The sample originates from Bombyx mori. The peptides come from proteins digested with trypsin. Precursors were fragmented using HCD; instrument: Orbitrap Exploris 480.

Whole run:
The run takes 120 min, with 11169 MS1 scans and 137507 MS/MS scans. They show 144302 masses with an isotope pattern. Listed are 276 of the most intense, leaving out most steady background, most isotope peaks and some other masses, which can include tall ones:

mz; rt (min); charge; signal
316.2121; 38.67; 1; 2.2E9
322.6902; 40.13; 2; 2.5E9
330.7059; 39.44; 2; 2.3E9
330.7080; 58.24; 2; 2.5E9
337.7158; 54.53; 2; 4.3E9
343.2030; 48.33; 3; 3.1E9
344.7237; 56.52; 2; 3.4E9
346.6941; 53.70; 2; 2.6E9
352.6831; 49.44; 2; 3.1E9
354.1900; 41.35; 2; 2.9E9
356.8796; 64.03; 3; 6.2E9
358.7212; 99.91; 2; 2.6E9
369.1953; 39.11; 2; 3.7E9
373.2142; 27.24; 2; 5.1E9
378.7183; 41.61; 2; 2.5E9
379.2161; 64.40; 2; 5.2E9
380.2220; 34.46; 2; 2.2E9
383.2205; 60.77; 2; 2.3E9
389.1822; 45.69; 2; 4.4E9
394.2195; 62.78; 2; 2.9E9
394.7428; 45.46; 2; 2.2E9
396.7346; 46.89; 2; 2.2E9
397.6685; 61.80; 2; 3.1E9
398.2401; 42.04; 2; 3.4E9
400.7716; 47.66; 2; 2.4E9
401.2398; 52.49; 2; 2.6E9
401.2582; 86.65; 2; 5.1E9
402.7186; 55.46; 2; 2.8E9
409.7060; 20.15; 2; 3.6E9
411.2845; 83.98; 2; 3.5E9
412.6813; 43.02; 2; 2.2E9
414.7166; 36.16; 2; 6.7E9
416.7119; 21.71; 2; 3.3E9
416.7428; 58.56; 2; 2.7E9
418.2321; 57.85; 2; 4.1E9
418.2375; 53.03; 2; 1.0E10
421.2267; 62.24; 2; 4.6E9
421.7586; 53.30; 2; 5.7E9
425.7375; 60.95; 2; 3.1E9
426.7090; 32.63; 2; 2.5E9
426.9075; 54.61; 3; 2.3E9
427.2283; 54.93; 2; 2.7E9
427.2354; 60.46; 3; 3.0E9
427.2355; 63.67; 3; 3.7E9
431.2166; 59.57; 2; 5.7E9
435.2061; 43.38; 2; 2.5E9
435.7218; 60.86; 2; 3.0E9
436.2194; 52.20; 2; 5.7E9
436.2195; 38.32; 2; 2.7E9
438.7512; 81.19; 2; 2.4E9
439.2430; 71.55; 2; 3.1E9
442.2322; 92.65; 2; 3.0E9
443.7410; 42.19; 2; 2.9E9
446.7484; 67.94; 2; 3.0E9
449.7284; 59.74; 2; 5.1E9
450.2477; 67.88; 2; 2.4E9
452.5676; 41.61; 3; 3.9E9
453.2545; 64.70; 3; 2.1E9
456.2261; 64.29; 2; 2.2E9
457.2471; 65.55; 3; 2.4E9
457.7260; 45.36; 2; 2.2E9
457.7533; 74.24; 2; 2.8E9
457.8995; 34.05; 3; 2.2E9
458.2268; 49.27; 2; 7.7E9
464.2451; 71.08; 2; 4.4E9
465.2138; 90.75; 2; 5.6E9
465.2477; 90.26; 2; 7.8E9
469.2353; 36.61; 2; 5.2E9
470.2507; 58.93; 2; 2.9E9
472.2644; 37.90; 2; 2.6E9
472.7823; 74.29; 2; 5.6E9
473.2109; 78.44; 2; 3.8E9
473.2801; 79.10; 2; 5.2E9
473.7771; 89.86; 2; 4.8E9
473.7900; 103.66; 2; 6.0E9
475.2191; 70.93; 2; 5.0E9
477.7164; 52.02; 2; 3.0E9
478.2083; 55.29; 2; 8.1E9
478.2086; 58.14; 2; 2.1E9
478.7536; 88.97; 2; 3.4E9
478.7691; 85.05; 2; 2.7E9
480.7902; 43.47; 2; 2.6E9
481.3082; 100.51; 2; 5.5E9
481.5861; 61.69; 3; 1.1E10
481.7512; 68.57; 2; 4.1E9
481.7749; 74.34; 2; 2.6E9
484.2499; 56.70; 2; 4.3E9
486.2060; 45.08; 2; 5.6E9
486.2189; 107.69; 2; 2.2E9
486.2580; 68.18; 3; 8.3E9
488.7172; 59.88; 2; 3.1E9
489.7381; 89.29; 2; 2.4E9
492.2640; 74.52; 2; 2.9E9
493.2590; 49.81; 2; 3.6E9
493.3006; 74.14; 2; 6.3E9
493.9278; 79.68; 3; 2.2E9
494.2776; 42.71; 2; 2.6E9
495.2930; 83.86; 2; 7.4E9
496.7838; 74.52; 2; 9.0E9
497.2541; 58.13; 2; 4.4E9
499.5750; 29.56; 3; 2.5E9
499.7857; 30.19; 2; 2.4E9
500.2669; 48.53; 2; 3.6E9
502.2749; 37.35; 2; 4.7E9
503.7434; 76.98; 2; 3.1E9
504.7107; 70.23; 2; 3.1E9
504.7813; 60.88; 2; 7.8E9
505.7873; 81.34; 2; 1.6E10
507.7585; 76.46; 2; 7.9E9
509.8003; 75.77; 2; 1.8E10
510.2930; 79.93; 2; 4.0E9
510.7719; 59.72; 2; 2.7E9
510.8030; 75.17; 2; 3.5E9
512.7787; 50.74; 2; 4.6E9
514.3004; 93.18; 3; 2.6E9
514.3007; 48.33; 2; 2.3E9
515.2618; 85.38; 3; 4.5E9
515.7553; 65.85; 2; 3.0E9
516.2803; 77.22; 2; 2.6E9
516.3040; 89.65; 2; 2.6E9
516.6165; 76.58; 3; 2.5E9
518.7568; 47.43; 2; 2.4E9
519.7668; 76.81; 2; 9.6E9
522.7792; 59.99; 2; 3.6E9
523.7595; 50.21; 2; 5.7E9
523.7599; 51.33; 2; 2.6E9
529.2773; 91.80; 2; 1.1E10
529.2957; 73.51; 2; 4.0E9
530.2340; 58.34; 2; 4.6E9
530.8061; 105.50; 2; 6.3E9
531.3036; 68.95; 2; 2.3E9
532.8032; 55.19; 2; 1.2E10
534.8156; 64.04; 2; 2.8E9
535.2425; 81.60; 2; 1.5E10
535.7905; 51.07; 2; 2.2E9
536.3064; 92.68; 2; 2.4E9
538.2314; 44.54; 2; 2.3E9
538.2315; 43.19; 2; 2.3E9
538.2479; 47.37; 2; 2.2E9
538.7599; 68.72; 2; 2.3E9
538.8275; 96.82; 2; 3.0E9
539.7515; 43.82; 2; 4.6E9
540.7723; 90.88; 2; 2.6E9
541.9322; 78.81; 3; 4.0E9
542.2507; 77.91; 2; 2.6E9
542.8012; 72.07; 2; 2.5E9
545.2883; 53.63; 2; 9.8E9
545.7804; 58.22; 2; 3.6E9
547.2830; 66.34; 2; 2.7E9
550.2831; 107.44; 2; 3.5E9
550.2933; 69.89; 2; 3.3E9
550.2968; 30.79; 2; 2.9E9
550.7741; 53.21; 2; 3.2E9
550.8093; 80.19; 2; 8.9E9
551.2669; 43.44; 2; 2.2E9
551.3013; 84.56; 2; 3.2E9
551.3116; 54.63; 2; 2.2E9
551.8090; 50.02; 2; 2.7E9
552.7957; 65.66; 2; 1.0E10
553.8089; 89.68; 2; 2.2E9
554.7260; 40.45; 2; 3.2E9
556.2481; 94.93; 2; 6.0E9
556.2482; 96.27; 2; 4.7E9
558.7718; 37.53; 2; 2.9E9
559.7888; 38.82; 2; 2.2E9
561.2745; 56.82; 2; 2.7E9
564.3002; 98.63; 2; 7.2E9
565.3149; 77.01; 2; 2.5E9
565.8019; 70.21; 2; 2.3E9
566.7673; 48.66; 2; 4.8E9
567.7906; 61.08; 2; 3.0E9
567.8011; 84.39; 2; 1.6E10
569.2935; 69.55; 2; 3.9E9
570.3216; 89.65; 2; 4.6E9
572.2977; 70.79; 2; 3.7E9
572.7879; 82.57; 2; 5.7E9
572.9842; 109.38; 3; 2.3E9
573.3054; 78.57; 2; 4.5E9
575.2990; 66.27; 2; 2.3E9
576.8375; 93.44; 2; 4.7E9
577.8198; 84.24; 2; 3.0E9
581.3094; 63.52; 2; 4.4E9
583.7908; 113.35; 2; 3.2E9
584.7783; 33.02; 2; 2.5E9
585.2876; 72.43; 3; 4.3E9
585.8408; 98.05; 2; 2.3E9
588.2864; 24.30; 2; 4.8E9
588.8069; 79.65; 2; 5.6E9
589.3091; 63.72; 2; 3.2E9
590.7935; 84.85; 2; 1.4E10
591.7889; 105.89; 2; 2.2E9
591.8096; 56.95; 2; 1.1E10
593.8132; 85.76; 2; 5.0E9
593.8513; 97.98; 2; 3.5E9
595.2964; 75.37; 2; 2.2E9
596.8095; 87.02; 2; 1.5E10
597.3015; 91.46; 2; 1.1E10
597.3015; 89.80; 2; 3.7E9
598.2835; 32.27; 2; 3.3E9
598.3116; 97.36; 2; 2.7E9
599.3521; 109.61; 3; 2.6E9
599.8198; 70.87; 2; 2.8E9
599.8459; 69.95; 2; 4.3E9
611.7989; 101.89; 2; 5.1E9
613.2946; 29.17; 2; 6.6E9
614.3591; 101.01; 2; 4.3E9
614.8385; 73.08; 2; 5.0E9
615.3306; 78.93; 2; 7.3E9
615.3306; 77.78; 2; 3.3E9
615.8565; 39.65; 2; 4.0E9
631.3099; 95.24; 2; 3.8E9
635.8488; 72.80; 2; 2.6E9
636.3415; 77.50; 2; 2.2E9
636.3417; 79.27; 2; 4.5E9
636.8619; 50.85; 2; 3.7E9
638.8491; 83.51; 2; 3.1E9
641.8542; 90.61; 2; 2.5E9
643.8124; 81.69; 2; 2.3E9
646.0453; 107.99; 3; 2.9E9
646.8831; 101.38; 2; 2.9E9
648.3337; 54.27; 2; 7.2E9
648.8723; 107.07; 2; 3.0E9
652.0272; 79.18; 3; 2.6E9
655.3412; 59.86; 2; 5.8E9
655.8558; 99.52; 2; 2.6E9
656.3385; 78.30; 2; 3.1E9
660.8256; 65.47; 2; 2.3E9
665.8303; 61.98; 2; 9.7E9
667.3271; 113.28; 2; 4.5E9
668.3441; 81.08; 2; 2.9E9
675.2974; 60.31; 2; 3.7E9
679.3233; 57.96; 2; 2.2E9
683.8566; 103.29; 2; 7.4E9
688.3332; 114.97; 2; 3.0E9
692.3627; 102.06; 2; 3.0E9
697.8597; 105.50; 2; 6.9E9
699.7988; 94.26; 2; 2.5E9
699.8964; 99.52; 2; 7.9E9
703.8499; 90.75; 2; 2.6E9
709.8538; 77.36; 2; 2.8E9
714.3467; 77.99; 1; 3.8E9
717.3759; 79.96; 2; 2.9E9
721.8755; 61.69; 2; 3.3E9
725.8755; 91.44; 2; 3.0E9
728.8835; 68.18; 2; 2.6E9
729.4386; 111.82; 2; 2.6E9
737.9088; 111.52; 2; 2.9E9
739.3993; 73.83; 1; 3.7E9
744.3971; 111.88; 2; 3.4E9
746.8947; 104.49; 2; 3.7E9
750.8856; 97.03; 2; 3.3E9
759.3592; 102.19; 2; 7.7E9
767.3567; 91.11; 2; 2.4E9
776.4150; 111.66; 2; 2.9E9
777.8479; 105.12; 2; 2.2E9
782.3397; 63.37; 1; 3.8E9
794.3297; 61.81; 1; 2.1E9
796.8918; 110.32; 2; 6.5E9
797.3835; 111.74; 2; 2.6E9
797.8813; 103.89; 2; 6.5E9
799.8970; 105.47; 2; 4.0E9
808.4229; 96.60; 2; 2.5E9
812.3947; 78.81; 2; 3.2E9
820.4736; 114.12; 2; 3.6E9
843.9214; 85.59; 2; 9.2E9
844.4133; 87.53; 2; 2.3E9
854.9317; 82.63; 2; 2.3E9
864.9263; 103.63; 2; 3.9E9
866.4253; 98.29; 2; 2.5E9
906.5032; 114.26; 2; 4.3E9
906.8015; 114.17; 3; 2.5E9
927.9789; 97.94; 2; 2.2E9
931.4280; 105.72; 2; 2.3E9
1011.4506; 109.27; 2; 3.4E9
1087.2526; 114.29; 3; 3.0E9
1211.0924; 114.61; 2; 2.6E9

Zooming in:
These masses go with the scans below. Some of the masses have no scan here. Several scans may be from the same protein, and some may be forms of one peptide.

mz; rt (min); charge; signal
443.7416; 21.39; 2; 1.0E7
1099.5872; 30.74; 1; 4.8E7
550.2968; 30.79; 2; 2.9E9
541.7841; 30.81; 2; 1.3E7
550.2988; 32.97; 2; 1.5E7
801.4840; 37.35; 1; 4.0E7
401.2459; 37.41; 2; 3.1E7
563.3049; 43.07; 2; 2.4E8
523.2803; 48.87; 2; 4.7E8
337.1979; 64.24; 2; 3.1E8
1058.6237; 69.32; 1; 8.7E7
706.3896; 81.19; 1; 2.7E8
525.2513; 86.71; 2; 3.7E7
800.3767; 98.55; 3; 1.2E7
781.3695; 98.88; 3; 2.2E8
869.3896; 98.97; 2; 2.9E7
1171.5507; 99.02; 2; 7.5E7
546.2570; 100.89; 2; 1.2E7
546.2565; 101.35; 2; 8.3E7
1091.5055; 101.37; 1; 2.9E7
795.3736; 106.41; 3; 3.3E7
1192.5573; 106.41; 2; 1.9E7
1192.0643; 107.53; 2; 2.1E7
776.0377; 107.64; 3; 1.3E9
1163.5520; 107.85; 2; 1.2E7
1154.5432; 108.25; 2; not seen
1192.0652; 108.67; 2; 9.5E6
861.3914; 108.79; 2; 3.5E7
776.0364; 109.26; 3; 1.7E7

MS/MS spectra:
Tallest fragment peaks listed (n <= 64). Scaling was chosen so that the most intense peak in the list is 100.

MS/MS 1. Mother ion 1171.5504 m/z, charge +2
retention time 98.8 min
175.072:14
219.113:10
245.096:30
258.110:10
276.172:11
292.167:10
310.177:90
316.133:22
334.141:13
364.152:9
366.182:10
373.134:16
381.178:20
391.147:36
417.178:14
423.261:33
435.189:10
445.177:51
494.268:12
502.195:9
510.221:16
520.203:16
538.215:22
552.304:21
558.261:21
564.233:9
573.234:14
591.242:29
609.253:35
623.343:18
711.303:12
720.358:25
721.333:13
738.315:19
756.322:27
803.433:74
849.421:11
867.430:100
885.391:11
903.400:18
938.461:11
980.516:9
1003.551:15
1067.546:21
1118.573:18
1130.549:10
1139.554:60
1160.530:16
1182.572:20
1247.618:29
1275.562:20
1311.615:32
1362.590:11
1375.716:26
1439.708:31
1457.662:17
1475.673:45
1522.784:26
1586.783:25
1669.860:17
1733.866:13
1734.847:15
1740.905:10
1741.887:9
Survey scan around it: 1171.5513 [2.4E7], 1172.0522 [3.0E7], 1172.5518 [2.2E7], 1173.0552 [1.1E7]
Match: SSTDFAFFKEDSLPM[Oxidation]AEIYK
Conf.: almost certain, 99%
Fragment matches:
m/z 310.177: y2
m/z 423.261: y3
m/z 552.304: y4
m/z 623.343: y5
m/z 867.430: y7
m/z 980.516: y8
m/z 1067.546: y9
m/z 1182.572: y10
m/z 1311.615: y11
m/z 1439.708: y12
m/z 720.358: y12++
m/z 1586.783: y13
m/z 175.072: b2
m/z 391.147: b4
m/z 538.215: b5
m/z 609.253: b6
m/z 756.322: b7
m/z 1160.530: b10
m/z 1275.562: b11
m/z 1362.590: b12
m/z 1475.673: b13
m/z 292.167: y2-H2O
m/z 803.433: y7-CH4SO
m/z 849.421: y7-H2O
m/z 1003.551: y9-CH4SO
m/z 1118.573: y10-CH4SO
m/z 1247.618: y11-CH4SO
m/z 1375.716: y12-CH4SO
m/z 1522.784: y13-CH4SO
m/z 1669.860: y14-CH4SO
m/z 258.110: b3-H2O
m/z 373.134: b4-H2O
m/z 520.203: b5-H2O
m/z 591.242: b6-H2O
m/z 738.315: b7-H2O
m/z 1457.662: b13-H2O
m/z 510.221: a5
m/z 1139.554: p-CH4SO++
m/z 219.113: int. FA
m/z 245.096: int. PM[Oxidation]
m/z 276.172: int. FK
m/z 316.133: int. PM[Oxidation]A
m/z 334.141: int. DFA
m/z 364.152: int. TDF
m/z 366.182: int. FAF
m/z 435.189: int. TDFA
m/z 445.177: int. PM[Oxidation]AE
m/z 558.261: int. PM[Oxidation]AEI

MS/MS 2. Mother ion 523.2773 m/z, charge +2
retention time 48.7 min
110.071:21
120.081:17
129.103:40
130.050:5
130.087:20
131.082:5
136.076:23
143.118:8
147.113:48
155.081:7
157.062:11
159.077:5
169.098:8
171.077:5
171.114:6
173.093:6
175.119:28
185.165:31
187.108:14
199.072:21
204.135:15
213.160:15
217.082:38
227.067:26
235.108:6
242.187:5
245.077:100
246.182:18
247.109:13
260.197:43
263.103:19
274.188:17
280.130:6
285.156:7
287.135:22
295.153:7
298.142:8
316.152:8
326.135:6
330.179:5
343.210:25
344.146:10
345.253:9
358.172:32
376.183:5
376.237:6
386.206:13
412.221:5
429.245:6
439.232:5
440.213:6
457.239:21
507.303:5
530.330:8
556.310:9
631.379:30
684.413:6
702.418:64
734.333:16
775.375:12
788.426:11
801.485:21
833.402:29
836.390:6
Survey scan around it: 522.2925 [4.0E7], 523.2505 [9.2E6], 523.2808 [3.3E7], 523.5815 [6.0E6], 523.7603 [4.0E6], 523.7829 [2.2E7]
Match: [Acetyl]-SDVATNAVVK
Conf.: more likely than not, 80%
Fragment matches:
m/z 147.113: y1
m/z 246.182: y2
m/z 345.253: y3
m/z 530.330: y5
m/z 631.379: y6
m/z 702.418: y7
m/z 801.485: y8
m/z 130.050: b1
m/z 245.077: b2
m/z 344.146: b3
m/z 129.103: y1-H2O
m/z 130.087: y1-NH3
m/z 227.067: b2-H2O
m/z 326.135: b3-H2O
m/z 217.082: a2
m/z 316.152: a3
m/z 285.156: int. NAV
m/z 287.135: int. ATN
m/z 358.172: int. ATNA
m/z 386.206: int. VATN

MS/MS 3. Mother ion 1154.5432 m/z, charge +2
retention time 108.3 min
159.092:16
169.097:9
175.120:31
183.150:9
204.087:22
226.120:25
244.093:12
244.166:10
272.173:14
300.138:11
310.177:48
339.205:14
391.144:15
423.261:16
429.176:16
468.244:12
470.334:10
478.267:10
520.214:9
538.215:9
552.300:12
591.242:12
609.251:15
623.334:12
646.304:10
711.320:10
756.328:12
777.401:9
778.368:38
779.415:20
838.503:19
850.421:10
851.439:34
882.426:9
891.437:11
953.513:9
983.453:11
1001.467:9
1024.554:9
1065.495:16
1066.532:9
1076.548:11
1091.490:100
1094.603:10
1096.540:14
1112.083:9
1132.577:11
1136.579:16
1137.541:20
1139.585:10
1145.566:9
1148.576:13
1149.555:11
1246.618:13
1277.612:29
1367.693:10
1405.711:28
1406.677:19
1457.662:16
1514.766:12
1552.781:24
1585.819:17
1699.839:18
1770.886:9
Compared with scan 1, the neutral mass is about 34.01 Da lighter. Shared peaks include scan 1's b4, b5, b6, b7, y2, y3, y4 and y5. Shifted by that mass: scan 1's y10 to 1148.576, y11 to 1277.612, y12 to 1405.711, y13 to 1552.781.
Match: SSTDFAFFKED[Dehydrated]SLPMAEIYK
Conf.: about even, 55%
Other possibilities: SSTDFAFFKEDS[Dehydrated]LPMAEIYK (less likely, 25%); SSTDFAFFKE[Dehydrated]DSLPMAEIYK (less likely, 5%)
These differ only in where the modification sits.
Fragment matches for the leading candidate:
m/z 310.177: y2
m/z 423.261: y3
m/z 552.300: y4
m/z 623.334: y5
m/z 851.439: y7
m/z 1148.576: y10
m/z 1277.612: y11
m/z 1405.711: y12
m/z 1552.781: y13
m/z 1699.839: y14
m/z 850.421: y14++
m/z 1770.886: y15
m/z 391.144: b4
m/z 538.215: b5
m/z 609.251: b6
m/z 756.328: b7
m/z 1457.662: b13
m/z 520.214: b5-H2O
m/z 591.242: b6-H2O
m/z 300.138: int. PMA

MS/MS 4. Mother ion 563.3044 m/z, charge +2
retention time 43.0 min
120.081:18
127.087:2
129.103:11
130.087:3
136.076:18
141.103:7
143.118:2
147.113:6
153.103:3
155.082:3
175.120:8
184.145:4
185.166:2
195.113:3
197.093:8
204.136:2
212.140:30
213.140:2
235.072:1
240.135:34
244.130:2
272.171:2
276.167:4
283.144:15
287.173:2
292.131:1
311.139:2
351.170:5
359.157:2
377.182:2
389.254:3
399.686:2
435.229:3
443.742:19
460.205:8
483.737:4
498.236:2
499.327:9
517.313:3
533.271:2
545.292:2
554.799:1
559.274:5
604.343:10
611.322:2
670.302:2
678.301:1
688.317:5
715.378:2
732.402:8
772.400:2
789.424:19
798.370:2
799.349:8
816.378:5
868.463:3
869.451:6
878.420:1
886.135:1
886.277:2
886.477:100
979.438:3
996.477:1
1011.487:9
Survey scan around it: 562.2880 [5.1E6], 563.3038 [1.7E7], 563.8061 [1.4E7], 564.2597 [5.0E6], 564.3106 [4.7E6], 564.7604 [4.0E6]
Match: [Delta:H(2)C(2)]-VNPGQSQITR
Conf.: more likely than not, 75%
Fragment matches:
m/z 175.120: y1
m/z 276.167: y2
m/z 389.254: y3
m/z 517.313: y4
m/z 604.343: y5
m/z 732.402: y6
m/z 789.424: y7
m/z 886.477: y8
m/z 443.742: y8++
m/z 240.135: b2
m/z 715.378: y6-NH3
m/z 772.400: y7-NH3
m/z 868.463: y8-H2O
m/z 869.451: y8-NH3
m/z 435.229: y8-NH3++
m/z 377.182: b4-NH3
m/z 212.140: a2
m/z 127.087: int. PG-CO
m/z 155.082: int. PG
m/z 498.236: int. PGQSQ

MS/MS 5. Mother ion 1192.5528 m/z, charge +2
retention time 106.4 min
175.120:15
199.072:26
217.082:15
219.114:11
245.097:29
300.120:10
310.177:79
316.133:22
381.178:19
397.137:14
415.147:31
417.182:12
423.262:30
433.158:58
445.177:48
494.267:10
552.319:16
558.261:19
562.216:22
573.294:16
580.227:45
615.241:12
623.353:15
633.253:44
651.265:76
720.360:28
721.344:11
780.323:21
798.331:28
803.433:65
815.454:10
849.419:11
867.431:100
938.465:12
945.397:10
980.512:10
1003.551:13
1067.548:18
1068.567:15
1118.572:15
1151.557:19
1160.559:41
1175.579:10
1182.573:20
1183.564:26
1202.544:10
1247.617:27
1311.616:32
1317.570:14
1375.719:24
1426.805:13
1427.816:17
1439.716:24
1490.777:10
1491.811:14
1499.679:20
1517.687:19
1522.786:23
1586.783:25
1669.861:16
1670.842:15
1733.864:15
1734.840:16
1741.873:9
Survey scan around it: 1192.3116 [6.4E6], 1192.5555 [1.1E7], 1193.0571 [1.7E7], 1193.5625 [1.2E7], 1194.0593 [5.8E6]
Compared with scan 1, this peptide measures about 42.00 Da heavier. The peaks in common include that scan's y7, y8, y9, y10, y11, y12, y12++ and y13. Shifted by that mass: that scan's b2 to 217.082, b4 to 433.158, b5 to 580.227, b6 to 651.265, b7 to 798.331.
Match: [Acetyl]-SSTDFAFFKEDSLPM[Oxidation]AEIYK
Conf.: highly likely, 85%
Fragment matches:
m/z 310.177: y2
m/z 423.262: y3
m/z 867.431: y7
m/z 980.512: y8
m/z 1067.548: y9
m/z 1182.573: y10
m/z 1311.616: y11
m/z 1439.716: y12
m/z 720.360: y12++
m/z 1586.783: y13
m/z 1733.864: y14
m/z 217.082: b2
m/z 433.158: b4
m/z 580.227: b5
m/z 651.265: b6
m/z 798.331: b7
m/z 945.397: b8
m/z 1202.544: b10
m/z 1317.570: b11
m/z 1517.687: b13
m/z 803.433: y7-CH4SO
m/z 849.419: y7-H2O
m/z 1003.551: y9-CH4SO
m/z 1118.572: y10-CH4SO
m/z 1247.617: y11-CH4SO
m/z 1375.719: y12-CH4SO
m/z 1522.786: y13-CH4SO
m/z 1669.861: y14-CH4SO
m/z 199.072: b2-H2O
m/z 300.120: b3-H2O
m/z 415.147: b4-H2O
m/z 562.216: b5-H2O
m/z 633.253: b6-H2O
m/z 780.323: b7-H2O
m/z 1499.679: b13-H2O
m/z 1160.559: p-CH4SO++
m/z 1183.564: p-H2O++
m/z 219.114: int. FA
m/z 245.097: int. PM[Oxidation]
m/z 316.133: int. PM[Oxidation]A
m/z 445.177: int. PM[Oxidation]AE
m/z 558.261: int. PM[Oxidation]AEI

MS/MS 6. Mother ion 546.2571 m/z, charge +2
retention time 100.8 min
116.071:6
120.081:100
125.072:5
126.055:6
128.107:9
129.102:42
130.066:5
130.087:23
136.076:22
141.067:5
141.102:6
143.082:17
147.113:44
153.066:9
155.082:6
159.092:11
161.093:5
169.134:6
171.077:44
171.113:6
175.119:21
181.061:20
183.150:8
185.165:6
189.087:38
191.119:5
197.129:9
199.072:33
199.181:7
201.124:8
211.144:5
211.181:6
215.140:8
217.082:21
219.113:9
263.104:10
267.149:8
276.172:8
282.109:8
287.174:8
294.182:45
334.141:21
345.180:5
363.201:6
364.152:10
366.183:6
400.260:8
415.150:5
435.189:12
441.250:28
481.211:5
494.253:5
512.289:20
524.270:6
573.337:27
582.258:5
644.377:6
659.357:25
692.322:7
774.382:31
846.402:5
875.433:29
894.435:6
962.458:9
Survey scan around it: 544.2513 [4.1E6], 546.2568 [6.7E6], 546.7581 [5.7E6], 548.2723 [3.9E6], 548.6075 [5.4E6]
Match: [Acetyl]-SSTDFAFFK
Conf.: highly likely, 85%
Fragment matches:
m/z 147.113: y1
m/z 294.182: y2
m/z 441.250: y3
m/z 512.289: y4
m/z 659.357: y5
m/z 774.382: y6
m/z 875.433: y7
m/z 962.458: y8
m/z 217.082: b2
m/z 129.102: y1-H2O
m/z 130.087: y1-NH3
m/z 276.172: y2-H2O
m/z 199.072: b2-H2O
m/z 415.150: b4-H2O
m/z 189.087: a2
m/z 191.119: int. FA-CO
m/z 219.113: int. FA
m/z 263.104: int. DF
m/z 334.141: int. DFA
m/z 364.152: int. TDF
m/z 366.183: int. FAF
m/z 435.189: int. TDFA
m/z 481.211: int. DFAF
m/z 120.081: Imm-F

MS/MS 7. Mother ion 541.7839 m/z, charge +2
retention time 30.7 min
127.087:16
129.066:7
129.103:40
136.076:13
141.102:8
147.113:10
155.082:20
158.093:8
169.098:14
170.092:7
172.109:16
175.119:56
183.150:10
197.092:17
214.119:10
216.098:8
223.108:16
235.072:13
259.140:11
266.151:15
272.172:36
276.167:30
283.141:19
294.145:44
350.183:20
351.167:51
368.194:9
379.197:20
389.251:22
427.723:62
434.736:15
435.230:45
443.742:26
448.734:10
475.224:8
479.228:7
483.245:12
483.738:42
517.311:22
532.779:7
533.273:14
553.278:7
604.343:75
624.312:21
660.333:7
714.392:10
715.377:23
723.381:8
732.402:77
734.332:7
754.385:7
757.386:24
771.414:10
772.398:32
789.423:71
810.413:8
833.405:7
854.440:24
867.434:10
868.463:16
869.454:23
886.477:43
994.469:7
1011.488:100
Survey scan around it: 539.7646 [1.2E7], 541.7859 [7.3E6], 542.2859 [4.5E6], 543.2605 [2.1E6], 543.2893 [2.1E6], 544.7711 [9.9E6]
Match: VN[Ammonia-loss]PGQSQITR
Conf.: more likely than not, 75%
Fragment matches:
m/z 175.119: y1
m/z 276.167: y2
m/z 389.251: y3
m/z 517.311: y4
m/z 604.343: y5
m/z 732.402: y6
m/z 789.423: y7
m/z 886.477: y8
m/z 443.742: y8++
m/z 197.092: b2
m/z 294.145: b3
m/z 351.167: b4
m/z 479.228: b5
m/z 158.093: y1-NH3
m/z 259.140: y2-NH3
m/z 714.392: y6-H2O
m/z 715.377: y6-NH3
m/z 771.414: y7-H2O
m/z 772.398: y7-NH3
m/z 868.463: y8-H2O
m/z 869.454: y8-NH3
m/z 434.736: y8-H2O++
m/z 435.230: y8-NH3++
m/z 483.245: y9-H2O++
m/z 483.738: y9-NH3++
m/z 169.098: a2
m/z 266.151: a3
m/z 532.779: p-H2O++
m/z 533.273: p-NH3++
m/z 127.087: int. PG-CO
m/z 155.082: int. PG
m/z 216.098: int. QS
m/z 283.141: int. PGQ

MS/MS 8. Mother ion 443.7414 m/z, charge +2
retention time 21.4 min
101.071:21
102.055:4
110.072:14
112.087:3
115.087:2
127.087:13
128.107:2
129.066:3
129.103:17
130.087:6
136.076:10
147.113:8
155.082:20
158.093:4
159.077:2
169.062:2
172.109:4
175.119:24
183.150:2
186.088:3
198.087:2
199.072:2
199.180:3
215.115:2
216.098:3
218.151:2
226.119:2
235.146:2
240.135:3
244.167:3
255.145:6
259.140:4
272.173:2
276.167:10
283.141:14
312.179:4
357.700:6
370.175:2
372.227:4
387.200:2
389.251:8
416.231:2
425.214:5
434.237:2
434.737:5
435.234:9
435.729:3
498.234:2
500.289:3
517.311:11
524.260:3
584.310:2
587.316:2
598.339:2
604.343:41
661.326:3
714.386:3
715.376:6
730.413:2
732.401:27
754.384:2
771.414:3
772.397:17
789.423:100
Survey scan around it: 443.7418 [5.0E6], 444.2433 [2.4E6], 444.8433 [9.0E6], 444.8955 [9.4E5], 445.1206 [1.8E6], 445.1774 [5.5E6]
Match: PGQSQITR
Conf.: almost certain, 99%
Fragment matches:
m/z 175.119: y1
m/z 276.167: y2
m/z 389.251: y3
m/z 517.311: y4
m/z 604.343: y5
m/z 732.401: y6
m/z 789.423: y7
m/z 155.082: b2
m/z 283.141: b3
m/z 370.175: b4
m/z 498.234: b5
m/z 158.093: y1-NH3
m/z 259.140: y2-NH3
m/z 372.227: y3-NH3
m/z 500.289: y4-NH3
m/z 587.316: y5-NH3
m/z 714.386: y6-H2O
m/z 715.376: y6-NH3
m/z 357.700: y6-H2O++
m/z 771.414: y7-H2O
m/z 772.397: y7-NH3
m/z 127.087: a2
m/z 255.145: a3
m/z 434.737: p-H2O++
m/z 186.088: int. GQ
m/z 198.087: int. QS-H2O
m/z 216.098: int. QS
m/z 101.071: Imm-Q
m/z 112.087: Imm-R-NH3

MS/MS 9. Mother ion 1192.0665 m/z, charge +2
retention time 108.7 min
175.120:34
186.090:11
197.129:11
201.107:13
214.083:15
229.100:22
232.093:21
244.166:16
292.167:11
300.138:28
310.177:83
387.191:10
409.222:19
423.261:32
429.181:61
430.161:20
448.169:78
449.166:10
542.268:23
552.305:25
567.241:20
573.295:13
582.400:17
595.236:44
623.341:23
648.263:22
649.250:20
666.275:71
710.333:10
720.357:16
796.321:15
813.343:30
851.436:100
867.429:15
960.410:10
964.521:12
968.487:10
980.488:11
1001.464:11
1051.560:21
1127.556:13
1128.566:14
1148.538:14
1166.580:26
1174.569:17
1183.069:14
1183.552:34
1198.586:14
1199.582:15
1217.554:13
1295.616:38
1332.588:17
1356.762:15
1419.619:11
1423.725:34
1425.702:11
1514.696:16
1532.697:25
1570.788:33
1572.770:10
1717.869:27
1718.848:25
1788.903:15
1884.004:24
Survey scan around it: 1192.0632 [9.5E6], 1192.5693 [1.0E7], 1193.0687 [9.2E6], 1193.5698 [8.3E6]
Relative to scan 1, this peptide measures about 41.03 Da heavier. Recurring here: scan 1's y2, y3, y4 and y5.
Match: [Carbamidomethyl]-SSTDFAFFKEDSLPMAEIYK
Conf.: more likely than not, 70%
Fragment matches:
m/z 310.177: y2
m/z 423.261: y3
m/z 552.305: y4
m/z 623.341: y5
m/z 851.436: y7
m/z 964.521: y8
m/z 1051.560: y9
m/z 1166.580: y10
m/z 1295.616: y11
m/z 1423.725: y12
m/z 1570.788: y13
m/z 1717.869: y14
m/z 1788.903: y15
m/z 968.487: y16++
m/z 232.093: b2
m/z 448.169: b4
m/z 595.236: b5
m/z 666.275: b6
m/z 813.343: b7
m/z 960.410: b8
m/z 1217.554: b10
m/z 1332.588: b11
m/z 1419.619: b12
m/z 1532.697: b13
m/z 292.167: y2-H2O
m/z 214.083: b2-H2O
m/z 430.161: b4-H2O
m/z 648.263: b6-H2O
m/z 1514.696: b13-H2O
m/z 567.241: a5
m/z 1183.069: p-H2O++
m/z 1183.552: p-NH3++
m/z 201.107: int. PM-CO
m/z 229.100: int. PM
m/z 300.138: int. PMA
m/z 429.181: int. PMAE
m/z 542.268: int. PMAEI

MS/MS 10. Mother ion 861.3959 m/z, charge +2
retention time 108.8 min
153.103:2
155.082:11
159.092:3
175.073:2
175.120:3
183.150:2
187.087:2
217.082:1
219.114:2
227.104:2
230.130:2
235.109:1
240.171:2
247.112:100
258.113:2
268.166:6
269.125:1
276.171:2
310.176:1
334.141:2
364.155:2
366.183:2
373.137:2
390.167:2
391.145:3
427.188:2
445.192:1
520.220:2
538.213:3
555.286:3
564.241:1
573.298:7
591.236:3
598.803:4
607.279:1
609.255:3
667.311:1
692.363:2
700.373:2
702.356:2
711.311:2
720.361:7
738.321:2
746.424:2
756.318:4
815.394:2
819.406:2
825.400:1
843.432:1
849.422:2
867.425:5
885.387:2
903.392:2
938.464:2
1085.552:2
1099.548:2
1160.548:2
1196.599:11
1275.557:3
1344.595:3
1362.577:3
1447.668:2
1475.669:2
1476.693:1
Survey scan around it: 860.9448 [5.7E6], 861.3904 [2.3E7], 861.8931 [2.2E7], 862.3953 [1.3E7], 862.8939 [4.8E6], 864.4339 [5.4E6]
Compared with scan 1, this peptide measures about 620.31 Da lighter. Shared peaks include that scan's b4, b5, b6, b7, b10, b11, b12 and b13. Moved by the same mass: scan 1's y12 to 819.406 (y7 here).
Match: SSTDFAFFKEDSLPM
Conf.: almost certain, 99%
Fragment matches:
m/z 247.112: y2
m/z 819.406: y7
m/z 175.073: b2
m/z 391.145: b4
m/z 538.213: b5
m/z 609.255: b6
m/z 756.318: b7
m/z 903.392: b8
m/z 1160.548: b10
m/z 1275.557: b11
m/z 1362.577: b12
m/z 1475.669: b13
m/z 258.113: b3-H2O
m/z 373.137: b4-H2O
m/z 591.236: b6-H2O
m/z 738.321: b7-H2O
m/z 885.387: b8-H2O
m/z 1344.595: b12-H2O
m/z 217.082: int. TD
m/z 219.114: int. FA
m/z 276.171: int. FK
m/z 334.141: int. DFA
m/z 366.183: int. FAF
m/z 445.192: int. EDSL

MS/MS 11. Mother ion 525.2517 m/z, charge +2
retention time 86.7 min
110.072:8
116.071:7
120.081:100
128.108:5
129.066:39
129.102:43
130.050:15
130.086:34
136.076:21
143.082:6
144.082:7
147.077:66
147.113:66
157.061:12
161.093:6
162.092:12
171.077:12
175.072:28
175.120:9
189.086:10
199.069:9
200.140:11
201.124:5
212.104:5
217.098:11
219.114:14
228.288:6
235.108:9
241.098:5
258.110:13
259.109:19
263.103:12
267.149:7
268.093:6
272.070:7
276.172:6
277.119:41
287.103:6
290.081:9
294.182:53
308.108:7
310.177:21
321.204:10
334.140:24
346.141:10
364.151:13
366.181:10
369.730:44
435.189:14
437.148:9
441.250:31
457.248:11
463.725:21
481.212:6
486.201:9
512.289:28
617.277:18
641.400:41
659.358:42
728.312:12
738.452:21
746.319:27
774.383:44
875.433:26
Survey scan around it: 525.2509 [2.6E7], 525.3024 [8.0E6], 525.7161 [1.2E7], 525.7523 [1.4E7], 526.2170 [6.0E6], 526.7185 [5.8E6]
Compared with scan 6, this peptide measures about 42.01 Da lighter. The peaks in common include that scan's y1, y2, y3, y4, y5, y6 and y7. Shifted by that mass: that scan's b2 to 175.072.
Match: SSTDFAFFK
Conf.: almost certain, 99%
Fragment matches:
m/z 147.113: y1
m/z 294.182: y2
m/z 441.250: y3
m/z 512.289: y4
m/z 659.358: y5
m/z 774.383: y6
m/z 875.433: y7
m/z 175.072: b2
m/z 129.102: y1-H2O
m/z 130.086: y1-NH3
m/z 276.172: y2-H2O
m/z 157.061: b2-H2O
m/z 258.110: b3-H2O
m/z 147.077: a2
m/z 161.093: int. ST-CO
m/z 171.077: int. ST-H2O
m/z 189.086: int. ST
m/z 219.114: int. FA
m/z 235.108: int. DF-CO
m/z 263.103: int. DF
m/z 334.140: int. DFA
m/z 346.141: int. TDF-H2O
m/z 364.151: int. TDF
m/z 366.181: int. FAF
m/z 435.189: int. TDFA
m/z 481.212: int. DFAF
m/z 120.081: Imm-F

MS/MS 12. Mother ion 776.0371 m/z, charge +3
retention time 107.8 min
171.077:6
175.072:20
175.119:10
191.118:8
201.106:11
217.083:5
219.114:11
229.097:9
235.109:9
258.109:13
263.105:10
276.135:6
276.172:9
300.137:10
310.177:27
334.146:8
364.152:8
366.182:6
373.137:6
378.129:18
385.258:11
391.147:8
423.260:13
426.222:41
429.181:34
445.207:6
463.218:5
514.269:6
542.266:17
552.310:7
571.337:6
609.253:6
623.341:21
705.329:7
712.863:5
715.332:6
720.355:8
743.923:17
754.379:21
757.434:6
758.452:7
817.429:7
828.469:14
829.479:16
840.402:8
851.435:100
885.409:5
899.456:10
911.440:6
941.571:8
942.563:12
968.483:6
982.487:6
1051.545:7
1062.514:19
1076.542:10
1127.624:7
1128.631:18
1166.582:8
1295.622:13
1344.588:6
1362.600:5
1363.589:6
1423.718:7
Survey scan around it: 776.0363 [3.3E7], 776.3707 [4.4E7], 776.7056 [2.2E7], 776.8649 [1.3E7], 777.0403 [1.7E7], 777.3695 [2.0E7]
Compared with scan 1, this peptide measures about 16.00 Da lighter. Shared peaks include scan 1's b2, b4, b6, b12, y2, y3, y4 and y5. Moved by the same mass: scan 1's y7 to 851.435, y9 to 1051.545, y10 to 1166.582, y11 to 1295.622, y12 to 1423.718.
Match: SSTDFAFFKEDSLPMAEIYK
Conf.: almost certain, 99%
Fragment matches:
m/z 310.177: y2
m/z 423.260: y3
m/z 552.310: y4
m/z 623.341: y5
m/z 754.379: y6
m/z 851.435: y7
m/z 426.222: y7++
m/z 1051.545: y9
m/z 1166.582: y10
m/z 1295.622: y11
m/z 1423.718: y12
m/z 968.483: y16++
m/z 175.072: b2
m/z 391.147: b4
m/z 609.253: b6
m/z 1362.600: b12
m/z 258.109: b3-H2O
m/z 373.137: b4-H2O
m/z 1344.588: b12-H2O
m/z 191.118: int. FA-CO
m/z 217.083: int. TD
m/z 219.114: int. FA
m/z 235.109: int. DF-CO
m/z 263.105: int. DF
m/z 276.172: int. FK
m/z 300.137: int. PMA
m/z 364.152: int. TDF
m/z 366.182: int. FAF
m/z 429.181: int. PMAE
m/z 542.266: int. PMAEI
m/z 705.329: int. PMAEIY

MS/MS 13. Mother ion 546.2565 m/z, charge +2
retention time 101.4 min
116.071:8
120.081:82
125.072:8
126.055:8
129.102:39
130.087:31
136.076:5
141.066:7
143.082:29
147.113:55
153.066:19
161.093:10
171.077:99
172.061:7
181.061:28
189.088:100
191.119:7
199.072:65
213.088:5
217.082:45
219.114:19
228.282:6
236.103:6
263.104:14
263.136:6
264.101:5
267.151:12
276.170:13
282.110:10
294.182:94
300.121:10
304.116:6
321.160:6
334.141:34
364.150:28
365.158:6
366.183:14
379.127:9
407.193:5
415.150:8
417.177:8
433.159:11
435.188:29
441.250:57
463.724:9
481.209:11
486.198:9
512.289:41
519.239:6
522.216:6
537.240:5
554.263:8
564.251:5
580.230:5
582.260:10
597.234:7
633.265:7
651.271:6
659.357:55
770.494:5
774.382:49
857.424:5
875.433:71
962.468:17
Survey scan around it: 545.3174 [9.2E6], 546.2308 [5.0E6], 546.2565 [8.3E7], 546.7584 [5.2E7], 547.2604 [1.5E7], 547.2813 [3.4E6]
The same precursor as scan 6. Shared peaks include that scan's y1, y2, y3, y4, y5, y6, y7 and y8.
Match: [Acetyl]-SSTDFAFFK
Conf.: highly likely, 90%
Fragment matches:
m/z 147.113: y1
m/z 294.182: y2
m/z 441.250: y3
m/z 512.289: y4
m/z 659.357: y5
m/z 774.382: y6
m/z 875.433: y7
m/z 962.468: y8
m/z 217.082: b2
m/z 433.159: b4
m/z 580.230: b5
m/z 651.271: b6
m/z 129.102: y1-H2O
m/z 130.087: y1-NH3
m/z 276.170: y2-H2O
m/z 857.424: y7-H2O
m/z 199.072: b2-H2O
m/z 300.121: b3-H2O
m/z 415.150: b4-H2O
m/z 189.088: a2
m/z 191.119: int. FA-CO
m/z 219.114: int. FA
m/z 263.104: int. DF
m/z 304.116: int. STD
m/z 334.141: int. DFA
m/z 364.150: int. TDF
m/z 366.183: int. FAF
m/z 435.188: int. TDFA
m/z 481.209: int. DFAF
m/z 120.081: Imm-F

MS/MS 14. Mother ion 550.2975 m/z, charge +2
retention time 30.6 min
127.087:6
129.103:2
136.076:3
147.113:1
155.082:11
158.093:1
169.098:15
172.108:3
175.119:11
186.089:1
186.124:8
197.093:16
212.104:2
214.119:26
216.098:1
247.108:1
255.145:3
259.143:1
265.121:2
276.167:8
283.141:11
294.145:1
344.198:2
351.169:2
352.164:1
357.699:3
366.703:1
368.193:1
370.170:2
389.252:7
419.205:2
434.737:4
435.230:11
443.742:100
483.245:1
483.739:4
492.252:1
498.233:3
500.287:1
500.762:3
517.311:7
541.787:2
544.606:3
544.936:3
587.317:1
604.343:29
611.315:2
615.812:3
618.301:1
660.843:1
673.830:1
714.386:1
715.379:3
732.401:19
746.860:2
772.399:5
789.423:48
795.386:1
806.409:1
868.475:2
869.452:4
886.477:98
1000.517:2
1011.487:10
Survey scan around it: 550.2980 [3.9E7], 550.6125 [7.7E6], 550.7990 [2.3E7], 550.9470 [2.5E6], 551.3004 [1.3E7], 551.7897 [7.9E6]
Relative to scan 8, the neutral mass is about 213.11 Da heavier. The peaks in common include scan 8's y1, y2, y3, y4, y5, y6 and y7. Moved by the same mass: scan 8's b2 to 368.193 (b4 here).
Match: VNPGQSQITR
Conf.: almost certain, 99%
Fragment matches:
m/z 175.119: y1
m/z 276.167: y2
m/z 389.252: y3
m/z 517.311: y4
m/z 604.343: y5
m/z 732.401: y6
m/z 366.703: y6++
m/z 789.423: y7
m/z 886.477: y8
m/z 443.742: y8++
m/z 1000.517: y9
m/z 500.762: y9++
m/z 214.119: b2
m/z 368.193: b4
m/z 158.093: y1-NH3
m/z 259.143: y2-NH3
m/z 500.287: y4-NH3
m/z 587.317: y5-NH3
m/z 714.386: y6-H2O
m/z 715.379: y6-NH3
m/z 357.699: y6-H2O++
m/z 772.399: y7-NH3
m/z 869.452: y8-NH3
m/z 434.737: y8-H2O++
m/z 435.230: y8-NH3++
m/z 492.252: y9-NH3++
m/z 197.093: b2-NH3
m/z 294.145: b3-NH3
m/z 351.169: b4-NH3
m/z 186.124: a2
m/z 541.787: p-NH3++
m/z 127.087: int. PG-CO
m/z 155.082: int. PG
m/z 186.089: int. GQ
m/z 212.104: int. NP
m/z 216.098: int. QS
m/z 283.141: int. PGQ
m/z 370.170: int. PGQS
m/z 498.233: int. PGQSQ
m/z 611.315: int. PGQSQI

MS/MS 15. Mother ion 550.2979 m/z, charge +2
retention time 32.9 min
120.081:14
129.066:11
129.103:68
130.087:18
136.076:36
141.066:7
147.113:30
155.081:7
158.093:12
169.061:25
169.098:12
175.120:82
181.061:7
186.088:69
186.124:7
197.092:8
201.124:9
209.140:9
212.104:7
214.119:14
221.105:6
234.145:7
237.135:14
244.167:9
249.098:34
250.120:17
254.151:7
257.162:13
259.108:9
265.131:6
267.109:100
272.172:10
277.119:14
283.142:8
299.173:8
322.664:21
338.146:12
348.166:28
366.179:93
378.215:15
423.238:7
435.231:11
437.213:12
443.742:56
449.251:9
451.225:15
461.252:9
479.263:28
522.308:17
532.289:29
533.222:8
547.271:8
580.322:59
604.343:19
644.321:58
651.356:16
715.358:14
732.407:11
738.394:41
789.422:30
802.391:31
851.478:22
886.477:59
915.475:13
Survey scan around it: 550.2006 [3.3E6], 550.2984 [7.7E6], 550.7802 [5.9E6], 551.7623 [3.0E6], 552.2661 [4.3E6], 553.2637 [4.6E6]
The same precursor as scan 14, but 2 min later. The peaks in common include that scan's b2, y1, y5, y6, y7, y8 and y8++.
Match: VNPGQSQITR
Conf.: almost certain, 99%
Fragment matches:
m/z 175.120: y1
m/z 604.343: y5
m/z 732.407: y6
m/z 789.422: y7
m/z 886.477: y8
m/z 443.742: y8++
m/z 214.119: b2
m/z 158.093: y1-NH3
m/z 435.231: y8-NH3++
m/z 197.092: b2-NH3
m/z 186.124: a2
m/z 283.142: int. PGQ

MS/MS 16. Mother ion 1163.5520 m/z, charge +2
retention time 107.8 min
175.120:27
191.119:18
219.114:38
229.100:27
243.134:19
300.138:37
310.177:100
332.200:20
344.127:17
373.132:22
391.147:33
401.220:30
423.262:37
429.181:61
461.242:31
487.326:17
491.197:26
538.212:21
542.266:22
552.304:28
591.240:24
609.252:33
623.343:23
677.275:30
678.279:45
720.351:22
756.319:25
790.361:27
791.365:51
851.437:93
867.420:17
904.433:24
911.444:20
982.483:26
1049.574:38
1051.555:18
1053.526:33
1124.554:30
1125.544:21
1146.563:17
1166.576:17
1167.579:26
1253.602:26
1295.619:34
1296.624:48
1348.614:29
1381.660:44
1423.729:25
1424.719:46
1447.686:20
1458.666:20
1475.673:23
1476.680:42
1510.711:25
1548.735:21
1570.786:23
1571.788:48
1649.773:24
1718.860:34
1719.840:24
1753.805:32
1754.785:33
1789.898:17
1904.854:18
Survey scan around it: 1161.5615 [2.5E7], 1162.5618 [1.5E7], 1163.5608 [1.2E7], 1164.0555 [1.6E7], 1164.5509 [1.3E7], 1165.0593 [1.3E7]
Same neutral mass as scan 12, in a different charge state and at about the same time. The peaks in common include that scan's y3, y4, y5, y7, y9, y10, y11 and y12.
Match: SSTDFAFFKEDSLPMAEIYK
Conf.: almost certain, 99%
Fragment matches:
m/z 310.177: y2
m/z 423.262: y3
m/z 552.304: y4
m/z 623.343: y5
m/z 851.437: y7
m/z 1051.555: y9
m/z 1166.576: y10
m/z 1295.619: y11
m/z 1423.729: y12
m/z 1570.786: y13
m/z 391.147: b4
m/z 538.212: b5
m/z 609.252: b6
m/z 756.319: b7
m/z 1475.673: b13
m/z 373.132: b4-H2O
m/z 591.240: b6-H2O
m/z 1458.666: b13-NH3
m/z 1447.686: a13
m/z 300.138: int. PMA
m/z 429.181: int. PMAE
m/z 542.266: int. PMAEI
m/z 1296.624: y11 iso1
m/z 1476.680: b13 iso1
Another precursor seems to contribute: AFIEINEEGAEAAAANAFTMTR (2+, m/z 1164.05): y1 175.120, b2 219.114, b3 332.200, b4 461.242, y8 911.444, y9 982.483, y11 1124.554, y12 1253.602, y14 1381.660

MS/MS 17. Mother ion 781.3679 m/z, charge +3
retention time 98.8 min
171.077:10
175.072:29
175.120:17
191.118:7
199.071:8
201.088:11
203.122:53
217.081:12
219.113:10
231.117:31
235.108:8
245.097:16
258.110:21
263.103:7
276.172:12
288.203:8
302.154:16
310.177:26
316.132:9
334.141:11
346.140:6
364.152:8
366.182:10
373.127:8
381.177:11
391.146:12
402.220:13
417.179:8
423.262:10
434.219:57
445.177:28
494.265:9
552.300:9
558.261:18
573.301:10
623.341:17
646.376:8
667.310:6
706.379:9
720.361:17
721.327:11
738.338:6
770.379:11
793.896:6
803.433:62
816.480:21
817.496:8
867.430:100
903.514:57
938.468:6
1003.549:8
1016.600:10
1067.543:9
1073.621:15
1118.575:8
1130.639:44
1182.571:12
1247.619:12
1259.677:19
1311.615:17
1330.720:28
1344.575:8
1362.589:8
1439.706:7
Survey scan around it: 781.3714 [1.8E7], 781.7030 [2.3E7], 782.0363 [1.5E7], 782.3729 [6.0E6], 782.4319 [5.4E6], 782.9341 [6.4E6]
Same neutral mass as scan 1, in a different charge state and at about the same time. Recurring here: scan 1's y4, y5, y7, y9, y10, y11, y12 and y12++.
Match: SSTDFAFFKEDSLPM[Oxidation]AEIYK
Conf.: almost certain, 99%
Fragment matches:
m/z 310.177: y2
m/z 423.262: y3
m/z 552.300: y4
m/z 623.341: y5
m/z 770.379: y6
m/z 867.430: y7
m/z 434.219: y7++
m/z 1067.543: y9
m/z 1182.571: y10
m/z 1311.615: y11
m/z 1439.706: y12
m/z 720.361: y12++
m/z 793.896: y13++
m/z 175.072: b2
m/z 391.146: b4
m/z 1362.589: b12
m/z 738.338: b13++
m/z 706.379: y6-CH4SO
m/z 803.433: y7-CH4SO
m/z 402.220: y7-CH4SO++
m/z 1003.549: y9-CH4SO
m/z 1118.575: y10-CH4SO
m/z 1247.619: y11-CH4SO
m/z 258.110: b3-H2O
m/z 1344.575: b12-H2O
m/z 316.132: int. PM[Oxidation]A
m/z 334.141: int. DFA
m/z 346.140: int. TDF-H2O
m/z 364.152: int. TDF
m/z 366.182: int. FAF
m/z 445.177: int. PM[Oxidation]AE
m/z 558.261: int. PM[Oxidation]AEI
m/z 721.327: int. PM[Oxidation]AEIY

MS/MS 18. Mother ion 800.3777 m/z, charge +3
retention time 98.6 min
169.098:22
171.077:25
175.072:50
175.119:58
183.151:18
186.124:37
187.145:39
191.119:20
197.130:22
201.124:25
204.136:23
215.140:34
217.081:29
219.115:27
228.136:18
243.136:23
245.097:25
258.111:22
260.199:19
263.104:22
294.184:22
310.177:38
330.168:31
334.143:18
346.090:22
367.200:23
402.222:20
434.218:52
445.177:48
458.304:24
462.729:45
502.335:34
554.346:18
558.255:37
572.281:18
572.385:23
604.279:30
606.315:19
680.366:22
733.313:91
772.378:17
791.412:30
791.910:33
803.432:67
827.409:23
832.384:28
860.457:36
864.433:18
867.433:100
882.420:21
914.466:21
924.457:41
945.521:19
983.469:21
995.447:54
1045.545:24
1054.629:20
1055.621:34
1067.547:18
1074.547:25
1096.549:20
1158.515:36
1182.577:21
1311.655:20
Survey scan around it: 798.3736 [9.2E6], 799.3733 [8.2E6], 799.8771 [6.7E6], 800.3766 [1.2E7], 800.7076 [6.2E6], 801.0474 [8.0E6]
Match: SSTDFAFFK[Carbamidomethyl]EDSLPM[Oxidation]AEIYK
Conf.: less likely, 25%
Fragment matches:
m/z 310.177: y2
m/z 867.433: y7
m/z 434.218: y7++
m/z 1067.547: y9
m/z 1182.577: y10
m/z 175.072: b2
m/z 606.315: y5-NH3
m/z 803.432: y7-CH4SO
m/z 402.222: y7-CH4SO++
m/z 258.111: b3-H2O

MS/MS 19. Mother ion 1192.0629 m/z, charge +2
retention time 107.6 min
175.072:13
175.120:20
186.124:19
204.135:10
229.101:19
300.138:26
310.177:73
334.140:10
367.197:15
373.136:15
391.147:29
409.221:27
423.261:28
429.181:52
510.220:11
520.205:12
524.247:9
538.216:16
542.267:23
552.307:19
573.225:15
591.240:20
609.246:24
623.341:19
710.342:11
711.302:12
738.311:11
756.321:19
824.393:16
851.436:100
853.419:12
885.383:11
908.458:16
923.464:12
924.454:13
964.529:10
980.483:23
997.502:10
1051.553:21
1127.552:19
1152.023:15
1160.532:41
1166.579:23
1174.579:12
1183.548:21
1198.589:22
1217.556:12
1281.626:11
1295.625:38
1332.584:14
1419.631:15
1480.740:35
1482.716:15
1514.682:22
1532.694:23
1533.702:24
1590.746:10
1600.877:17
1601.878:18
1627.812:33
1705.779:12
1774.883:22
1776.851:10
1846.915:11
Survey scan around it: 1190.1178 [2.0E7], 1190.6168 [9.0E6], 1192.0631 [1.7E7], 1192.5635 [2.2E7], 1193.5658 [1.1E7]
Match: not identified

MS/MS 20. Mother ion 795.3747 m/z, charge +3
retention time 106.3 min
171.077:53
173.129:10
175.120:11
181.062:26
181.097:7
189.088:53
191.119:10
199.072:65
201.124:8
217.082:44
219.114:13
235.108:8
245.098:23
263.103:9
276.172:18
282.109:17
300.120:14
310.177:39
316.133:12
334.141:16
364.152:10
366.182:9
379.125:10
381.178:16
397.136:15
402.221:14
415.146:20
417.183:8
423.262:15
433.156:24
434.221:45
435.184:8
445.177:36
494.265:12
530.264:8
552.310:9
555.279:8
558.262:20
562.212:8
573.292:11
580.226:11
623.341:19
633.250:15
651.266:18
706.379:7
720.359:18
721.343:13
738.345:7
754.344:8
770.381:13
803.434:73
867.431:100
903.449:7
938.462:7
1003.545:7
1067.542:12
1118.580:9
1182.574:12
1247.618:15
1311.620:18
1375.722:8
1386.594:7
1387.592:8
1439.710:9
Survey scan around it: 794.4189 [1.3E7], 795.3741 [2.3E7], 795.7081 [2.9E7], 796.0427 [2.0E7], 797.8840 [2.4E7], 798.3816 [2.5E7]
Same neutral mass as scan 5, in a different charge state and at about the same time. The peaks in common include scan 5's y2, y3, y7, y9, y10, y11, y12 and y12++.
Match: [Acetyl]-SSTDFAFFKEDSLPM[Oxidation]AEIYK
Conf.: highly likely, 90%
Fragment matches:
m/z 310.177: y2
m/z 423.262: y3
m/z 552.310: y4
m/z 623.341: y5
m/z 770.381: y6
m/z 867.431: y7
m/z 434.221: y7++
m/z 1067.542: y9
m/z 1182.574: y10
m/z 1311.620: y11
m/z 1439.710: y12
m/z 720.359: y12++
m/z 217.082: b2
m/z 433.156: b4
m/z 580.226: b5
m/z 651.266: b6
m/z 706.379: y6-CH4SO
m/z 803.434: y7-CH4SO
m/z 402.221: y7-CH4SO++
m/z 1003.545: y9-CH4SO
m/z 1118.580: y10-CH4SO
m/z 1247.618: y11-CH4SO
m/z 1375.722: y12-CH4SO
m/z 199.072: b2-H2O
m/z 300.120: b3-H2O
m/z 415.146: b4-H2O
m/z 562.212: b5-H2O
m/z 633.250: b6-H2O
m/z 1386.594: b12-H2O
m/z 189.088: a2
m/z 173.129: int. SL-CO
m/z 191.119: int. FA-CO
m/z 201.124: int. SL
m/z 219.114: int. FA
m/z 235.108: int. DF-CO
m/z 245.098: int. PM[Oxidation]
m/z 263.103: int. DF
m/z 276.172: int. FK
m/z 316.133: int. PM[Oxidation]A
m/z 334.141: int. DFA
m/z 364.152: int. TDF
m/z 366.182: int. FAF
m/z 445.177: int. PM[Oxidation]AE
m/z 558.262: int. PM[Oxidation]AEI
m/z 1387.592: b12-H2O iso1

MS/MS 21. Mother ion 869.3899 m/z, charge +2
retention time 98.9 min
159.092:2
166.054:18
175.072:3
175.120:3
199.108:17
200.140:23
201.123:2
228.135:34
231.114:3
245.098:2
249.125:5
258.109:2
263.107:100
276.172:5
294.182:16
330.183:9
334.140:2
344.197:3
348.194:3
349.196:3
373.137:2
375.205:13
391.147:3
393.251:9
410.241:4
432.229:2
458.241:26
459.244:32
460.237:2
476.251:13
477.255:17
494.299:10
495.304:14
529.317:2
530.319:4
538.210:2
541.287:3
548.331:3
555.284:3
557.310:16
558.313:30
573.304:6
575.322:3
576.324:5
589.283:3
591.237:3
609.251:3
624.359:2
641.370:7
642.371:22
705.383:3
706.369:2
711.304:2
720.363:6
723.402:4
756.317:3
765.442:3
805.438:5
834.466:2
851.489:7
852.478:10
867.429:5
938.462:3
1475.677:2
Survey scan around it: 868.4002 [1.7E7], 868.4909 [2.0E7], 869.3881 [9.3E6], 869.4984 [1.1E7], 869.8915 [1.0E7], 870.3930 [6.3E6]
Compared with scan 10, this peptide measures about 15.99 Da heavier. Shared peaks include that scan's b2, b4, b5, b6, b7 and b13. Shifted by that mass: that scan's y2 to 263.107.
Match: SSTDFAFFKEDSLPM[Oxidation]
Conf.: highly likely, 95%
Fragment matches:
m/z 166.054: y1
m/z 263.107: y2
m/z 175.072: b2
m/z 391.147: b4
m/z 538.210: b5
m/z 609.251: b6
m/z 756.317: b7
m/z 1475.677: b13
m/z 199.108: y2-CH4SO
m/z 245.098: y2-H2O
m/z 258.109: b3-H2O
m/z 373.137: b4-H2O
m/z 591.237: b6-H2O
m/z 334.140: int. DFA

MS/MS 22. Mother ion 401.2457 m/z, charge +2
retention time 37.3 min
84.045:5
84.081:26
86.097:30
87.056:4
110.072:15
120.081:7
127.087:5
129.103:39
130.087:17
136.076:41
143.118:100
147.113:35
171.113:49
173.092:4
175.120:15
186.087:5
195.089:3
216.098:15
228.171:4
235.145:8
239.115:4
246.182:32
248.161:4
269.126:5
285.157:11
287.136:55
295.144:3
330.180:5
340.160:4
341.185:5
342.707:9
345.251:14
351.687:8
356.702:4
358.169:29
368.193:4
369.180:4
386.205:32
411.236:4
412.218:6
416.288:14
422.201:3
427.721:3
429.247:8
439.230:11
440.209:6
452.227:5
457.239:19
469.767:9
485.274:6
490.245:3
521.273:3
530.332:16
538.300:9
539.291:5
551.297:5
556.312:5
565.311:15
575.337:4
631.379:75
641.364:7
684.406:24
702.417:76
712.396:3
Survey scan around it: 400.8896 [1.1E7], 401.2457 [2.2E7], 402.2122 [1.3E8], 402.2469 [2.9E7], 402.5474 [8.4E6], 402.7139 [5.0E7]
Match: VATNAVVK
Conf.: almost certain, 99%
Fragment matches:
m/z 147.113: y1
m/z 246.182: y2
m/z 345.251: y3
m/z 416.288: y4
m/z 530.332: y5
m/z 631.379: y6
m/z 702.417: y7
m/z 171.113: b2
m/z 386.205: b4
m/z 457.239: b5
m/z 556.312: b6
m/z 129.103: y1-H2O
m/z 130.087: y1-NH3
m/z 228.171: y2-H2O
m/z 684.406: y7-H2O
m/z 342.707: y7-H2O++
m/z 368.193: b4-H2O
m/z 369.180: b4-NH3
m/z 439.230: b5-H2O
m/z 538.300: b6-H2O
m/z 143.118: a2
m/z 429.247: a5
m/z 173.092: int. AT
m/z 186.087: int. NA
m/z 216.098: int. TN
m/z 269.126: int. ATN-H2O
m/z 285.157: int. NAV
m/z 287.136: int. ATN
m/z 84.081: Imm-K-NH3
m/z 87.056: Imm-N

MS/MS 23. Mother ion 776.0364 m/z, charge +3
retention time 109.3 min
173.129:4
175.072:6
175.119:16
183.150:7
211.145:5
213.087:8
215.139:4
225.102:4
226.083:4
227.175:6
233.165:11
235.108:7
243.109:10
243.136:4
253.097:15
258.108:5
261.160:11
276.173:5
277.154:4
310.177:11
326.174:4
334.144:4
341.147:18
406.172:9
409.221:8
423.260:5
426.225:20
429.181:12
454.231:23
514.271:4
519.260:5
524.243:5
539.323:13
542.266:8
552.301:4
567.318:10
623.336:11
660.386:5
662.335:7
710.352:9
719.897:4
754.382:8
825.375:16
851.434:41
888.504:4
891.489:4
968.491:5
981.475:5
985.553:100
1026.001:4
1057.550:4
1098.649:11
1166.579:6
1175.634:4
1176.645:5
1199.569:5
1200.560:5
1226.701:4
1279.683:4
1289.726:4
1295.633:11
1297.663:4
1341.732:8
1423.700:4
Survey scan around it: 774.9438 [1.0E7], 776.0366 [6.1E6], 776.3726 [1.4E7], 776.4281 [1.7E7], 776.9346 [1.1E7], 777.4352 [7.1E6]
Same neutral mass as scan 16, in a different charge state. The peaks in common include scan 16's y2, y3, y4, y5, y7, y10, y11 and y12.
Match: SSTDFAFFKEDSLPMAEIYK
Conf.: almost certain, 99%
Fragment matches:
m/z 310.177: y2
m/z 423.260: y3
m/z 552.301: y4
m/z 623.336: y5
m/z 754.382: y6
m/z 851.434: y7
m/z 426.225: y7++
m/z 1166.579: y10
m/z 1295.633: y11
m/z 1423.700: y12
m/z 968.491: y16++
m/z 1026.001: y17++
m/z 175.072: b2
m/z 258.108: b3-H2O
m/z 429.181: int. PMAE
m/z 542.266: int. PMAEI
Another precursor seems to contribute: LPDQLPLIIVC[Carbamidomethyl]DR (2+, m/z 776.43): y1 175.119, b2 211.145, b3 326.174, b4 454.231, b5 567.318, y5 662.335, y7 888.504, y8 985.553, y10 1226.701, y11 1341.732

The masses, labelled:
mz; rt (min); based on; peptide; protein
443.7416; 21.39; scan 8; PGQSQITR; Arylphorin (G9I6Y1)
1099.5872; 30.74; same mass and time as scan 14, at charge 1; VNPGQSQITR; Arylphorin (G9I6Y1)
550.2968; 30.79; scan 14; VNPGQSQITR; Arylphorin (G9I6Y1)
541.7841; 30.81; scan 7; VN[Ammonia-loss]PGQSQITR (uncertain); Arylphorin (G9I6Y1), if the peptide is right
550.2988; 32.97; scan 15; VNPGQSQITR; Arylphorin (G9I6Y1)
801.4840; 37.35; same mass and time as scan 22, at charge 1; VATNAVVK; Arylphorin (G9I6Y1)
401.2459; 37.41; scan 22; VATNAVVK; Arylphorin (G9I6Y1)
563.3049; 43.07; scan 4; [Delta:H(2)C(2)]-VNPGQSQITR (uncertain); Arylphorin (G9I6Y1), if the peptide is right
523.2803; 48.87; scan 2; [Acetyl]-SDVATNAVVK (uncertain); Arylphorin (G9I6Y1), if the peptide is right
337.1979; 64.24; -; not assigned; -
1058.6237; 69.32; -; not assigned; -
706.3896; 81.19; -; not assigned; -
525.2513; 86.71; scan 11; SSTDFAFFK; Arylphorin (G9I6Y1)
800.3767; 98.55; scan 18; SSTDFAFFK[Carbamidomethyl]EDSLPM[Oxidation]AEIYK (only a guess); Arylphorin (G9I6Y1), if the peptide is right
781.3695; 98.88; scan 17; SSTDFAFFKEDSLPM[Oxidation]AEIYK; Arylphorin (G9I6Y1)
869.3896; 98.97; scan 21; SSTDFAFFKEDSLPM[Oxidation]; Arylphorin (G9I6Y1)
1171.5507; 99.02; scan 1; SSTDFAFFKEDSLPM[Oxidation]AEIYK; Arylphorin (G9I6Y1)
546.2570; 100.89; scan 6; [Acetyl]-SSTDFAFFK; Arylphorin (G9I6Y1)
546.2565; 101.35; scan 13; [Acetyl]-SSTDFAFFK; Arylphorin (G9I6Y1)
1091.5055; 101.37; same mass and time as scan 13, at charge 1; [Acetyl]-SSTDFAFFK; Arylphorin (G9I6Y1)
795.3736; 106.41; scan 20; [Acetyl]-SSTDFAFFKEDSLPM[Oxidation]AEIYK; Arylphorin (G9I6Y1)
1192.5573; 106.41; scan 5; [Acetyl]-SSTDFAFFKEDSLPM[Oxidation]AEIYK; Arylphorin (G9I6Y1)
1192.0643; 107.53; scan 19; not assigned; -
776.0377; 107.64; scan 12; SSTDFAFFKEDSLPMAEIYK; Arylphorin (G9I6Y1)
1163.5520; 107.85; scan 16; SSTDFAFFKEDSLPMAEIYK; Arylphorin (G9I6Y1)
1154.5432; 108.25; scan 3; SSTDFAFFKED[Dehydrated]SLPMAEIYK (site uncertain); Arylphorin (G9I6Y1)
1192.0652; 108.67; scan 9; [Carbamidomethyl]-SSTDFAFFKEDSLPMAEIYK (uncertain); Arylphorin (G9I6Y1), if the peptide is right
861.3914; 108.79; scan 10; SSTDFAFFKEDSLPM; Arylphorin (G9I6Y1)
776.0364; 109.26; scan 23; SSTDFAFFKEDSLPMAEIYK; Arylphorin (G9I6Y1)

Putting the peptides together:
- Scans 1, 3, 5, 6, 8, 10, 11, 12, 13, 14, 15, 16, 17, 20, 21, 22 and 23: 6 peptides of Arylphorin (100862800, G9I6Y1). These scans cover residues 516-523 and 556-585 of its 696 residues. Scans 2, 4, 7, 9 and 18 may belong here too.